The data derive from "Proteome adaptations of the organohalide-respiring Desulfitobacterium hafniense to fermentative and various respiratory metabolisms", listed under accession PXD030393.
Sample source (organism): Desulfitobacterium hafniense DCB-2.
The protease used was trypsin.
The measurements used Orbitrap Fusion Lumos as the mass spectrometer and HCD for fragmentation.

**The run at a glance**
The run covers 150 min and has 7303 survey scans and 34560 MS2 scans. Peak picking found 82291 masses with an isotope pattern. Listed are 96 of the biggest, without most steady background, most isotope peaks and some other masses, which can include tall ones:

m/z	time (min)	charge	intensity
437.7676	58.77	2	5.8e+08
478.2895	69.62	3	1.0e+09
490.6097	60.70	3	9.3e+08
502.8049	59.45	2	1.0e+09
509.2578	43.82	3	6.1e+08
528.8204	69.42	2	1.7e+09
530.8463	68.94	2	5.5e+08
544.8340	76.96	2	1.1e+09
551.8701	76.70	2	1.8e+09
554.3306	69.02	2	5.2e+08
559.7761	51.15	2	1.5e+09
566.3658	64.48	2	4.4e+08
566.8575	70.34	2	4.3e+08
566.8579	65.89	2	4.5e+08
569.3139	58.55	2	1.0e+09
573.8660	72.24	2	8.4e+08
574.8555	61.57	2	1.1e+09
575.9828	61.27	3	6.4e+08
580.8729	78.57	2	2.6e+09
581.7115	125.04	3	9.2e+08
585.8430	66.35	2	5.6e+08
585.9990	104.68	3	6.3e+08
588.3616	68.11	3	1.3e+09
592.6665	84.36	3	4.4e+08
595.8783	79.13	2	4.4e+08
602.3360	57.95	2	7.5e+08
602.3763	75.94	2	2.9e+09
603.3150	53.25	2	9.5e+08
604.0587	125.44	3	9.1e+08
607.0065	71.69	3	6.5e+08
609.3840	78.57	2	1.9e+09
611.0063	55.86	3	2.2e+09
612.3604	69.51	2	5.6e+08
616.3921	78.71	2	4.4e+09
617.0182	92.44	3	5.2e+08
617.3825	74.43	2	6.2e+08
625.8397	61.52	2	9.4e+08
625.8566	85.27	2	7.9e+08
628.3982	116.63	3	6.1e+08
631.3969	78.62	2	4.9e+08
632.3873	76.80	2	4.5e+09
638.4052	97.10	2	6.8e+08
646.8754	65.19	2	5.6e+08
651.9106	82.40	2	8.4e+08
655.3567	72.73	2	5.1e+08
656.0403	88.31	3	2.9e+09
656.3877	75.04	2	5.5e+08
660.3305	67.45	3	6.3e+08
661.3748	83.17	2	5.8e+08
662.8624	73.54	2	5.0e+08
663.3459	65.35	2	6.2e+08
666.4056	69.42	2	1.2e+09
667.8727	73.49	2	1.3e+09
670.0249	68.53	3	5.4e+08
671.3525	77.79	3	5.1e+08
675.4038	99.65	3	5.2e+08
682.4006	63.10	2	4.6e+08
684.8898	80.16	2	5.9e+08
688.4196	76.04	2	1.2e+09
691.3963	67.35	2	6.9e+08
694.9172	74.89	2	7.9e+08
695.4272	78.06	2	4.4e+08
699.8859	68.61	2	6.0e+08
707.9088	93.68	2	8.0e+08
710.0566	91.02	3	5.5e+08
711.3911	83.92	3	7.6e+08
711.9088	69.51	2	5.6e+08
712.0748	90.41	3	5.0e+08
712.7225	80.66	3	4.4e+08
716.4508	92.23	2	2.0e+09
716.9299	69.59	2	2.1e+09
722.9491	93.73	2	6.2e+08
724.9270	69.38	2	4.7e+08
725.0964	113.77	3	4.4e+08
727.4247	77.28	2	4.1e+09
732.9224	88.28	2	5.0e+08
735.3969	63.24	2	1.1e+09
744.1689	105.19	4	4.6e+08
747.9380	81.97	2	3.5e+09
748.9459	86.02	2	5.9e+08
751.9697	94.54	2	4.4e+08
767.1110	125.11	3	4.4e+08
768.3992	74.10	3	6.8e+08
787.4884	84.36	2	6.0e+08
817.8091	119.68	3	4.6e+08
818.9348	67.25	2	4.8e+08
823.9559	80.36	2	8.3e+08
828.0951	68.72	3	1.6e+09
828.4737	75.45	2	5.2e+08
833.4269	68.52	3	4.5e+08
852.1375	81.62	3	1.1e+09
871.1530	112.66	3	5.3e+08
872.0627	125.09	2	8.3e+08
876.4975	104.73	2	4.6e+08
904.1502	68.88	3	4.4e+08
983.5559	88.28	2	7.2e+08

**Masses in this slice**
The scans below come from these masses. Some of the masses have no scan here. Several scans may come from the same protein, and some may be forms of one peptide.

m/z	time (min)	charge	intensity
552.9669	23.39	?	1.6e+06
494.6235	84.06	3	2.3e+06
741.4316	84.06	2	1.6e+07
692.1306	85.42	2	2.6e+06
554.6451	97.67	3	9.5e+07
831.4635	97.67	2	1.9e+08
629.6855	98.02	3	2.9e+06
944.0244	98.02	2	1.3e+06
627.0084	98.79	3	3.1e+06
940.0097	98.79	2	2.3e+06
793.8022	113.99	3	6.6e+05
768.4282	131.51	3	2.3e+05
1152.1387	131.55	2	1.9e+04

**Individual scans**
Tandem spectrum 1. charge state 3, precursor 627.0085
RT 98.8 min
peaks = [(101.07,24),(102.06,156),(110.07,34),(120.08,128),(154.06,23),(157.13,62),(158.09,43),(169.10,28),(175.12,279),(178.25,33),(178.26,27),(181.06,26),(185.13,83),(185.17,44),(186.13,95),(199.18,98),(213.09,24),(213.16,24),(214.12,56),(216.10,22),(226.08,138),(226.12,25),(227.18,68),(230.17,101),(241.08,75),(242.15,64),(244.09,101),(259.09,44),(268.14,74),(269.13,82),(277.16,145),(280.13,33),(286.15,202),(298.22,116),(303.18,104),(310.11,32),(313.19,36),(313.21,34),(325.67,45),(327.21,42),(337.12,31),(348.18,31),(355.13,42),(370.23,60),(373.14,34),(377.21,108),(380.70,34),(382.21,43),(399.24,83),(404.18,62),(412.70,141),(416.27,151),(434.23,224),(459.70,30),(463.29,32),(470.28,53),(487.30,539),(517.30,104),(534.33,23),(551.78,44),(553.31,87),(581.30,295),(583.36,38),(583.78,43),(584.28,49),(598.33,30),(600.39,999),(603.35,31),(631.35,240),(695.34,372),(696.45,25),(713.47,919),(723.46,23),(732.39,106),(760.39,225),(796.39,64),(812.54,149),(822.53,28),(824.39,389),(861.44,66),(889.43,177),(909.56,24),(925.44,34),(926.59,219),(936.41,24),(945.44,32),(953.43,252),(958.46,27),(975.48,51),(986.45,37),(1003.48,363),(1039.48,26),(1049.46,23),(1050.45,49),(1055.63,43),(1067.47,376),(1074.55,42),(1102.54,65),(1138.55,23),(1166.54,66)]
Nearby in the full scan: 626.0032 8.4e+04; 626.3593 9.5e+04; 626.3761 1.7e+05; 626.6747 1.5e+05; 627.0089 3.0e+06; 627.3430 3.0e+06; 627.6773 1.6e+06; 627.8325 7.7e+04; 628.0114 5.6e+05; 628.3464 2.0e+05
Peak identities:
175.12 → y1 +R
303.18 → y2 +Q
416.27 → y3 +L
487.30 → y4 +A
600.39 → y5 +I
713.47 → y6 +I
812.54 → y7 +V
926.59 → y8 +N
1055.63 → y9 +E
377.21 → b1 +[TMT6plex]-M[Oxidation]
434.23 → b2 +G
581.30 → b3 +F
695.34 → b4 +N
824.39 → b5 +E
953.43 → b6 +E
1067.47 → b7 +N
1166.54 → b8 +V
158.09 → y1-17
286.15 → y2-17
399.24 → y3-17
470.28 → y4-17
583.36 → y5-17
696.45 → y6-17
909.56 → y8-17
370.23 → b2-64
517.30 → b3-64
631.35 → b4-64
760.39 → b5-64
889.43 → b6-64
936.41 → b6-17
1003.48 → b7-64
1049.46 → b7-18
1050.45 → b7-17
1102.54 → b8-64
553.31 → a3
796.39 → a5
925.44 → a6
1039.48 → a7
1138.55 → a8
157.13 → int IA-28
185.13 → int IA
185.17 → int VI-28
186.13 → int NV-28
199.18 → int II-28
213.16 → int VI
214.12 → int NV
216.10 → int NE-28
226.08 → int NE-18
227.18 → int II
241.08 → int EE-18
242.15 → int LQ
244.09 → int NE
259.09 → int EE
298.22 → int IIA
313.19 → int ALQ
327.21 → int NVI
355.13 → int NEE-18
373.14 → int NEE
101.07 → Imm-Q
102.06 → Imm-E
120.08 → Imm-F
230.17 → intact tag
What it could be:
- [TMT6plex]-M[Oxidation]GFNEENVIIALQR | near certain, 99%
Source protein: GCN5-related N-acetyltransferase (Dhaf_3210, B8G1H7)

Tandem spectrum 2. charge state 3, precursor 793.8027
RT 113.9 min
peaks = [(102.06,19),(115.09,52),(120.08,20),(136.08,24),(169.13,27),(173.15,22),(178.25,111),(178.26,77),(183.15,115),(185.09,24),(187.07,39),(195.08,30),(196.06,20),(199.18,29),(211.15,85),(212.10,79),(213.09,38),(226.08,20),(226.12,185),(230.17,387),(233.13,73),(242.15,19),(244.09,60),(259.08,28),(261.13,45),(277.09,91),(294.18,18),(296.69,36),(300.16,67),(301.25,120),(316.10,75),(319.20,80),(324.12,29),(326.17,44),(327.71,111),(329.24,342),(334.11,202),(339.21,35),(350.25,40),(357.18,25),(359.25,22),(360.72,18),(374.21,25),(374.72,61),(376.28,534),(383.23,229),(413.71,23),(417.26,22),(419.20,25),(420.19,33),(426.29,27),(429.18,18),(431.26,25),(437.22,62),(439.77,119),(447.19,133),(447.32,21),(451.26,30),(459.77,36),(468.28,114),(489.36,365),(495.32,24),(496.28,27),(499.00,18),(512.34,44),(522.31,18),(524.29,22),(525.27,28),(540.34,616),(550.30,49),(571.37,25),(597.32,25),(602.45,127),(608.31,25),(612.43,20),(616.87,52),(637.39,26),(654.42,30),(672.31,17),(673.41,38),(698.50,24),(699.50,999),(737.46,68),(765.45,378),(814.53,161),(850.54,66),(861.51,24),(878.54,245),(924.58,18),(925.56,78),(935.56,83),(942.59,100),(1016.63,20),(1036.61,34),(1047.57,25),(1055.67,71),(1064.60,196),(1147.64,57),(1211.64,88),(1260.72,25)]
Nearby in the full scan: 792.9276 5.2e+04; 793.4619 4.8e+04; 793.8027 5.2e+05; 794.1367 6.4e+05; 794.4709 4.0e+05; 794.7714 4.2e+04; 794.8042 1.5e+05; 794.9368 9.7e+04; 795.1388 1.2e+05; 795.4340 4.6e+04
Peak identities:
376.28 → y1 +K[TMT6plex]
489.36 → y2 +I
602.45 → y3 +L
699.50 → y4 +P
350.25 → y4(2+)
814.53 → y5 +D
942.59 → y6 +Q
1055.67 → y7 +L
329.24 → b1 +[TMT6plex]-V
426.29 → b2 +P
540.34 → b3 +N
637.39 → b4 +P
765.45 → b5 +Q
878.54 → b6 +L
935.56 → b7 +G
1064.60 → b8 +E
1211.64 → b9 +M[Oxidation]
359.25 → y1-17
924.58 → y6-18
925.56 → y6-17
861.51 → b6-17
1047.57 → b8-17
1147.64 → b9-64
1260.72 → b10-64
301.25 → a1
512.34 → a3
737.46 → a5
850.54 → a6
1036.61 → a8
183.15 → int PL-28
185.09 → int DP-28
187.07 → int GE
211.15 → int PL
212.10 → int PN
213.09 → int DP
226.12 → int PQ
233.13 → int M[Oxidation]I-28
242.15 → int QL
244.09 → int QD
259.08 → int EM[Oxidation]-18
261.13 → int M[Oxidation]I
277.09 → int EM[Oxidation]
300.16 → int LGE
316.10 → int GEM[Oxidation]-18
326.17 → int DPL
334.11 → int GEM[Oxidation]
339.21 → int PQL
357.18 → int LQD
374.21 → int M[Oxidation]IL
437.22 → int PNPQ
447.19 → int LGEM[Oxidation]
525.27 → int PQLGE
550.30 → int PNPQL
672.31 → int PQLGEM[Oxidation]
102.06 → Imm-E
230.17 → intact tag
What it could be:
- [TMT6plex]-VPNPQLGEM[Oxidation]ILQDPLIK[TMT6plex] | near certain, 99%
Source protein: Adenylate cyclase (Dhaf_2542, B8FUF5)

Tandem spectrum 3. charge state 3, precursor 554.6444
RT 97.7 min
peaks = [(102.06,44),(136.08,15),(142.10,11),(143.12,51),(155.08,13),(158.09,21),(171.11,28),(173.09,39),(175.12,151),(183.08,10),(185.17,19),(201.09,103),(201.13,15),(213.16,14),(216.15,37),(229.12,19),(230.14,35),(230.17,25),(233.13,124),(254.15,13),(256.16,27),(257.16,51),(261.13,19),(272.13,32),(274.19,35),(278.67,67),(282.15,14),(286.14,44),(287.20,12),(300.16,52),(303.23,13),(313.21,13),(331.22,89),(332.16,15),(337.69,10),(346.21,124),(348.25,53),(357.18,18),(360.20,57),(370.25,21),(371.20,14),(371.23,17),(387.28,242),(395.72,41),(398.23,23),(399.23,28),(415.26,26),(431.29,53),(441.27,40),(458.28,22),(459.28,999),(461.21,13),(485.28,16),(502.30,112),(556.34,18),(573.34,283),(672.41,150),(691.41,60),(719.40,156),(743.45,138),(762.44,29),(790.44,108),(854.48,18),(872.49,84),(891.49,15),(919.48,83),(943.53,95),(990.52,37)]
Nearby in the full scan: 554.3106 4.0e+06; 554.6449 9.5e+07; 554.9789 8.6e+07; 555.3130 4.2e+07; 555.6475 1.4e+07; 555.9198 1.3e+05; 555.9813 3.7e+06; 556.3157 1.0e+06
Peak identities:
175.12 → y1 +R
274.19 → y2 +V
387.28 → y3 +L
502.30 → y4 +D
573.34 → y5 +A
672.41 → y6 +V
743.45 → y7 +A
872.49 → y8 +E
943.53 → y9 +A
331.22 → b1 +[TMT6plex]-T
459.28 → b2 +Q
556.34 → b3 +P
719.40 → b4 +Y
790.44 → b5 +A
919.48 → b6 +E
990.52 → b7 +A
158.09 → y1-17
257.16 → y2-17
370.25 → y3-17
485.28 → y4-17
854.48 → y8-18
441.27 → b2-18
303.23 → a1
431.29 → a2
691.41 → a4
762.44 → a5
891.49 → a6
143.12 → int AV-28
171.11 → int AV
173.09 → int AE-28
183.08 → int AE-18
185.17 → int LV-28
201.09 → int AE
201.13 → int DL-28
213.16 → int LV
229.12 → int DL
233.13 → int PY-28
261.13 → int PY
272.13 → int AEA
282.15 → int EAV-18
286.14 → int VAD
300.16 → int EAV
332.16 → int PYA
357.18 → int AVAD
371.20 → int AEAV
399.23 → int VADL
461.21 → int PYAE
102.06 → Imm-E
136.08 → Imm-Y
230.17 → intact tag
What it could be:
- [TMT6plex]-TQPYAEAVADLVR | near certain, 99%
Source protein: Electron transfer flavoprotein alpha/beta-subunit (Dhaf_2775, B8FX80)

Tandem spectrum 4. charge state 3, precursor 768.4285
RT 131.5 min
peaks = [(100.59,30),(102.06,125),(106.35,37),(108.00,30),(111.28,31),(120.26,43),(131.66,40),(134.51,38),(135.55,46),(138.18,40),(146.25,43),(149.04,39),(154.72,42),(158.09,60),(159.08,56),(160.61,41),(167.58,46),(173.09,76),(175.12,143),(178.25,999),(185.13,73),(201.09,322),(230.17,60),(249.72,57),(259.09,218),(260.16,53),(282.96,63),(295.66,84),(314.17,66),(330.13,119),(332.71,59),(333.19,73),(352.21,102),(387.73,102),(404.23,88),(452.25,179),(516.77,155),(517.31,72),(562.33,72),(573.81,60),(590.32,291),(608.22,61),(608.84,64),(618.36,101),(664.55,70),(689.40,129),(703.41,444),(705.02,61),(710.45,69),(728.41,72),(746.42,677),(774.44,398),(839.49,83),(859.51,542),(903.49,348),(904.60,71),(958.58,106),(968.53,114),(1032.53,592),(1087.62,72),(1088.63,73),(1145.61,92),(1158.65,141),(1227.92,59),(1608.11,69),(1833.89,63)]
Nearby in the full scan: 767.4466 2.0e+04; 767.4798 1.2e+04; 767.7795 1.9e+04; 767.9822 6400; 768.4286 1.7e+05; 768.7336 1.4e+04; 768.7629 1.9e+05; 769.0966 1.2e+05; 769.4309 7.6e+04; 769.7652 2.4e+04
Peak identities:
175.12 → y1 +R
333.19 → y3 +GT
404.23 → y4 +A
517.31 → y5 +L
618.36 → y6 +T
689.40 → y7 +A
746.42 → y8 +G
859.51 → y9 +L
958.58 → y10 +V
1087.62 → y11 +E
1158.65 → y12 +A
590.32 → b3 +[TMT6plex]-NM[Oxidation]V
703.41 → b4 +L
774.44 → b5 +A
903.49 → b6 +E
1032.53 → b7 +E
1145.61 → b8 +L
158.09 → y1-17
728.41 → y8-18
710.45 → b5-64
839.49 → b6-64
968.53 → b7-64
562.33 → a3
159.08 → int GT
173.09 → int AT
185.13 → int LA
201.09 → int AE
259.09 → int EE
314.17 → int LAE
330.13 → int AEE
102.06 → Imm-E
230.17 → intact tag
1088.63 → y11 iso1
What it could be:
- [TMT6plex]-NM[Oxidation]VLAEELAEVLGATLAGTR | near certain, 99%
Source protein: Electron transfer flavoprotein alpha/beta-subunit (Dhaf_2775, B8FX80)

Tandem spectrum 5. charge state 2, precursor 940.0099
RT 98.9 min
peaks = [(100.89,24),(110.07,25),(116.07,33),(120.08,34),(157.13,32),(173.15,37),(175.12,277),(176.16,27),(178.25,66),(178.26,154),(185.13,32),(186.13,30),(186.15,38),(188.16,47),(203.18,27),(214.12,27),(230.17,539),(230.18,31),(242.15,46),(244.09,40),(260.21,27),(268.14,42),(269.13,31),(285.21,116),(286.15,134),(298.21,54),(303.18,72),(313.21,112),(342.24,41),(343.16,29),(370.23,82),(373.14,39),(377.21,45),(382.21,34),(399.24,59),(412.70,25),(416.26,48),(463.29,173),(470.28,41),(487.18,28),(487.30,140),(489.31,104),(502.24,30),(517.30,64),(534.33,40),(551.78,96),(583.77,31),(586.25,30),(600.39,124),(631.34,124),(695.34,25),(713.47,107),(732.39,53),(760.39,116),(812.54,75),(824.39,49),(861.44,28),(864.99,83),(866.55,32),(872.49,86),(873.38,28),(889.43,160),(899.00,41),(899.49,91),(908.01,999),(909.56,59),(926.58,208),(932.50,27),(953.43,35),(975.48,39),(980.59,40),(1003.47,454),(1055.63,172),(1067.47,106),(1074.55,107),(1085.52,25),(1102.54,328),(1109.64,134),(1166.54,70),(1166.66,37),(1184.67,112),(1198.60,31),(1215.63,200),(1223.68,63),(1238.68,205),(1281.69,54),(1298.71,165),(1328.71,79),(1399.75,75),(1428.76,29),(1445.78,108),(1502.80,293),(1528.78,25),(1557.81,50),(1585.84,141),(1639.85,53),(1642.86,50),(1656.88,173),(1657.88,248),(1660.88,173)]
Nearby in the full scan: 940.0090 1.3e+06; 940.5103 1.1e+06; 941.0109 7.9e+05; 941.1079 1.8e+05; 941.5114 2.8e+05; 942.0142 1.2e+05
The same neutral mass as scan 1, at another charge and at about the same time. Recurring here: that scan's y2, y3, y4, y5, y6, y7, y8 and y9.
Peak identities:
175.12 → y1 +R
303.18 → y2 +Q
416.26 → y3 +L
487.30 → y4 +A
600.39 → y5 +I
713.47 → y6 +I
812.54 → y7 +V
926.58 → y8 +N
1055.63 → y9 +E
1184.67 → y10 +E
1298.71 → y11 +N
1445.78 → y12 +F
1502.80 → y13 +G
377.21 → b1 +[TMT6plex]-M[Oxidation]
695.34 → b4 +GFN
824.39 → b5 +E
953.43 → b6 +E
1067.47 → b7 +N
1166.54 → b8 +V
286.15 → y2-17
399.24 → y3-17
470.28 → y4-17
909.56 → y8-17
1166.66 → y10-18
1281.69 → y11-17
1428.76 → y12-17
370.23 → b2-64
517.30 → b3-64
631.34 → b4-64
760.39 → b5-64
889.43 → b6-64
1003.47 → b7-64
1102.54 → b8-64
1215.63 → b9-64
1328.71 → b10-64
1399.75 → b11-64
908.01 → parent-64(2+)
298.21 → int IIA
343.16 → int ENV
373.14 → int NEE
487.18 → int NEEN
120.08 → Imm-F
230.17 → intact tag
What it could be:
- [TMT6plex]-M[Oxidation]GFNEENVIIALQR | near certain, 99%
Source protein: GCN5-related N-acetyltransferase (Dhaf_3210, B8G1H7)

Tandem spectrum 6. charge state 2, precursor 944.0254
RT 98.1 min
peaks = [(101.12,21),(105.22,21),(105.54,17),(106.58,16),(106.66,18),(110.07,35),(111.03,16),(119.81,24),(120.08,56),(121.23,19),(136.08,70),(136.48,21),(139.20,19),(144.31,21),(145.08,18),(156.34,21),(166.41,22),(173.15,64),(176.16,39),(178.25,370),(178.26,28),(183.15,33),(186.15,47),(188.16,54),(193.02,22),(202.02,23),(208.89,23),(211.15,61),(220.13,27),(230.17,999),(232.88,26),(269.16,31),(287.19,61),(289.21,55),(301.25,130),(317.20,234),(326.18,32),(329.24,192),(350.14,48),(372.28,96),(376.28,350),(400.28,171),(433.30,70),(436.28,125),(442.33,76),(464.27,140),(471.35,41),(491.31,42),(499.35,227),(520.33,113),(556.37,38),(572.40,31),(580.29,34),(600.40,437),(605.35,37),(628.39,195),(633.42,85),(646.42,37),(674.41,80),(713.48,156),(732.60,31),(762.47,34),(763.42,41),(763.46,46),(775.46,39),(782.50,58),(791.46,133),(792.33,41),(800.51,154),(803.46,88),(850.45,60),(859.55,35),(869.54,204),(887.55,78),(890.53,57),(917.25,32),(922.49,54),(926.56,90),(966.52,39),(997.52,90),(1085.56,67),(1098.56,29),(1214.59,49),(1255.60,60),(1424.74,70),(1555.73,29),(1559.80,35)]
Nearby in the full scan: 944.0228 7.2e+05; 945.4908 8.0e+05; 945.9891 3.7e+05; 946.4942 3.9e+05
Peak identities:
376.28 → y1 +K[TMT6plex]
491.31 → y2 +D
605.35 → y3 +N
763.42 → y5 +GT
850.45 → y6 +S
997.52 → y7 +F
329.24 → b1 +[TMT6plex]-V
442.33 → b2 +L
499.35 → b3 +G
628.39 → b4 +E
791.46 → b5 +Y
890.53 → b6 +V
301.25 → a1
471.35 → a3
600.40 → a4
763.46 → a5
350.14 → int GEY
120.08 → Imm-F
136.08 → Imm-Y
230.17 → intact tag
What it could be:
- [TMT6plex]-VLGEYVFSGTNDK[TMT6plex] | near certain, 99%
Source protein: GmrSD restriction endonucleases N-terminal domain-containing protein (Dhaf_0643, B8FVS2)

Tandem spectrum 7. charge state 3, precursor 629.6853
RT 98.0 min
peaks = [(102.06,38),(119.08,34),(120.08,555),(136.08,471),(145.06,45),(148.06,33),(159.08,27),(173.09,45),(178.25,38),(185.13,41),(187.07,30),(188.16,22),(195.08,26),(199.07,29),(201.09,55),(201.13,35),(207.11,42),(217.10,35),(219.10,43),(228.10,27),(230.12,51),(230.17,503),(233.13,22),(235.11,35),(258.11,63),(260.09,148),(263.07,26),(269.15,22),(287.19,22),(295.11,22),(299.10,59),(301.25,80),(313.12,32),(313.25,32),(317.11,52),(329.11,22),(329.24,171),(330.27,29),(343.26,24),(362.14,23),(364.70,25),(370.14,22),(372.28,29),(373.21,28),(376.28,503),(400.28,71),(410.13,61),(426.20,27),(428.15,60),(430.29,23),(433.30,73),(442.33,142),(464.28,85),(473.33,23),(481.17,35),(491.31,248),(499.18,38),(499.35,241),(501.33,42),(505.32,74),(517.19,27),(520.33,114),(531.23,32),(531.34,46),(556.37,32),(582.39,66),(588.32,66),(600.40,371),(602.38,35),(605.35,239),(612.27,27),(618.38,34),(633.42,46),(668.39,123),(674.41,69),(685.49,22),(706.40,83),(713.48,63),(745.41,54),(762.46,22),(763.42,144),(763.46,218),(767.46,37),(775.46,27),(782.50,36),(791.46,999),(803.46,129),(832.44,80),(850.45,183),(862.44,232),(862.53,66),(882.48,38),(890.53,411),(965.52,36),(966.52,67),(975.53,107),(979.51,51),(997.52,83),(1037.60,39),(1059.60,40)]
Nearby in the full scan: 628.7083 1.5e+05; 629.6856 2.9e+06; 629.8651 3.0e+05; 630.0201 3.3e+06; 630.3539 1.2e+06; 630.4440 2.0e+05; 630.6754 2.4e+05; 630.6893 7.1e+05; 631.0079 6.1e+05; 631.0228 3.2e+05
The same neutral mass as scan 6, at another charge and at about the same time. Recurring here: that scan's b5, b6, y1, y2, y3, y5, y6 and y7.
Peak identities:
376.28 → y1 +K[TMT6plex]
491.31 → y2 +D
605.35 → y3 +N
706.40 → y4 +T
763.42 → y5 +G
850.45 → y6 +S
997.52 → y7 +F
329.24 → b1 +[TMT6plex]-V
442.33 → b2 +L
499.35 → b3 +G
791.46 → b5 +EY
890.53 → b6 +V
1037.60 → b7 +F
588.32 → y3-17
745.41 → y5-18
373.21 → y5-18(2+)
832.44 → y6-18
979.51 → y7-18
301.25 → a1
763.46 → a5
862.53 → a6
145.06 → int SG
159.08 → int GT
187.07 → int GE
207.11 → int FS-28
217.10 → int FS-18
235.11 → int FS
102.06 → Imm-E
120.08 → Imm-F
136.08 → Imm-Y
230.17 → intact tag
What it could be:
- [TMT6plex]-VLGEYVFSGTNDK[TMT6plex] | near certain, 99%
Source protein: GmrSD restriction endonucleases N-terminal domain-containing protein (Dhaf_0643, B8FVS2)

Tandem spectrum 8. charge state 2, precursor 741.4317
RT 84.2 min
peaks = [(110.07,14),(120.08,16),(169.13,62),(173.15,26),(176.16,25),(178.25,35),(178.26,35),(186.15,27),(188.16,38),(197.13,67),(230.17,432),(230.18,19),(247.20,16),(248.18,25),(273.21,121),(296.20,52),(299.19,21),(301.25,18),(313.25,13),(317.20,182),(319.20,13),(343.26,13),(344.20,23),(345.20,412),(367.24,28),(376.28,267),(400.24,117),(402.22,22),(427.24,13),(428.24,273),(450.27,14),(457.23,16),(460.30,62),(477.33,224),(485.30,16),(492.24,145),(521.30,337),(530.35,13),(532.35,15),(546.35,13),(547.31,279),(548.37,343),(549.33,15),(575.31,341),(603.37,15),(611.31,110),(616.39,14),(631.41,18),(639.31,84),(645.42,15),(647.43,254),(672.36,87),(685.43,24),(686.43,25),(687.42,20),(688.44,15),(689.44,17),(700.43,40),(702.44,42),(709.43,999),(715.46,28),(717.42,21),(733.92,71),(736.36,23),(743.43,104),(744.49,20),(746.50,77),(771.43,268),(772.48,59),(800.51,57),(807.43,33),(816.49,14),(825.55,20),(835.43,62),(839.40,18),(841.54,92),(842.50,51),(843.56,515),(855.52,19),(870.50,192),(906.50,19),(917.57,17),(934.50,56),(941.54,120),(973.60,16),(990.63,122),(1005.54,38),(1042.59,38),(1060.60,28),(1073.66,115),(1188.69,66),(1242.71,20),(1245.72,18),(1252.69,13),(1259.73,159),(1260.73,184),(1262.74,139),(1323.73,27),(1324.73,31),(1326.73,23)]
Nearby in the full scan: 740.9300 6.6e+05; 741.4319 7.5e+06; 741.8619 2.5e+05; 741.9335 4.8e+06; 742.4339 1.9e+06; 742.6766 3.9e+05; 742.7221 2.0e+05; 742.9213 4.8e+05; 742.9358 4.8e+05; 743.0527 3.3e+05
Peak identities:
376.28 → y1 +K[TMT6plex]
477.33 → y2 +T
548.37 → y3 +A
647.43 → y4 +V
746.50 → y5 +V
843.56 → y6 +P
990.63 → y7 +F
345.20 → b1 +[TMT6plex]-D
492.24 → b2 +M[Oxidation]
639.31 → b3 +F
736.36 → b4 +P
835.43 → b5 +V
934.50 → b6 +V
1005.54 → b7 +A
460.30 → y2-17
530.35 → y3-18
825.55 → y6-18
973.60 → y7-17
1073.66 → y8-64
428.24 → b2-64
575.31 → b3-64
672.36 → b4-64
771.43 → b5-64
870.50 → b6-64
941.54 → b7-64
1042.59 → b8-64
317.20 → a1
611.31 → a3
807.43 → a5
906.50 → a6
709.43 → parent-64(2+)
296.20 → int PVV
344.20 → int FPV
367.24 → int PVVA
120.08 → Imm-F
230.17 → intact tag
What it could be:
- [TMT6plex]-DM[Oxidation]FPVVATK[TMT6plex] | near certain, 99%
Source protein: Electron transfer flavoprotein alpha/beta-subunit (Dhaf_2775, B8FX80)

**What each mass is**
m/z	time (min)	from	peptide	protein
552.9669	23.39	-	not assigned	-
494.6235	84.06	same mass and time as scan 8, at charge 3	[TMT6plex]-DM[Oxidation]FPVVATK[TMT6plex]	Electron transfer flavoprotein alpha/beta-subunit (B8FX80)
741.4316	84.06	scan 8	[TMT6plex]-DM[Oxidation]FPVVATK[TMT6plex]	Electron transfer flavoprotein alpha/beta-subunit (B8FX80)
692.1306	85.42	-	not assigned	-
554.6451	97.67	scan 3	[TMT6plex]-TQPYAEAVADLVR	Electron transfer flavoprotein alpha/beta-subunit (B8FX80)
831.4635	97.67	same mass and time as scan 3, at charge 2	[TMT6plex]-TQPYAEAVADLVR	Electron transfer flavoprotein alpha/beta-subunit (B8FX80)
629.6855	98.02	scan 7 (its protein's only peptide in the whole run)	[TMT6plex]-VLGEYVFSGTNDK[TMT6plex]	GmrSD restriction endonucleases N-terminal domain-containing protein (B8FVS2) (rests on one peptide)
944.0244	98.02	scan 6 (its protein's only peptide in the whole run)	[TMT6plex]-VLGEYVFSGTNDK[TMT6plex]	GmrSD restriction endonucleases N-terminal domain-containing protein (B8FVS2) (rests on one peptide)
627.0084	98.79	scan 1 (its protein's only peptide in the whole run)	[TMT6plex]-M[Oxidation]GFNEENVIIALQR	GCN5-related N-acetyltransferase (B8G1H7) (rests on one peptide)
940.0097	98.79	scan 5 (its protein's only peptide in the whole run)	[TMT6plex]-M[Oxidation]GFNEENVIIALQR	GCN5-related N-acetyltransferase (B8G1H7) (rests on one peptide)
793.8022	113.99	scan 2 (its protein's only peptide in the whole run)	[TMT6plex]-VPNPQLGEM[Oxidation]ILQDPLIK[TMT6plex]	Adenylate cyclase (B8FUF5) (rests on one peptide)
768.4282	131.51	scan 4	[TMT6plex]-NM[Oxidation]VLAEELAEVLGATLAGTR	Electron transfer flavoprotein alpha/beta-subunit (B8FX80)
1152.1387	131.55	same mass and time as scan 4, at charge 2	[TMT6plex]-NM[Oxidation]VLAEELAEVLGATLAGTR	Electron transfer flavoprotein alpha/beta-subunit (B8FX80)

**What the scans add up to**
- Scans 3, 4 and 8: 3 peptides of Electron transfer flavoprotein alpha/beta-subunit (Dhaf_2775, B8FX80). These scans cover residues 168-180, 197-205 and 318-337 of its 428 residues.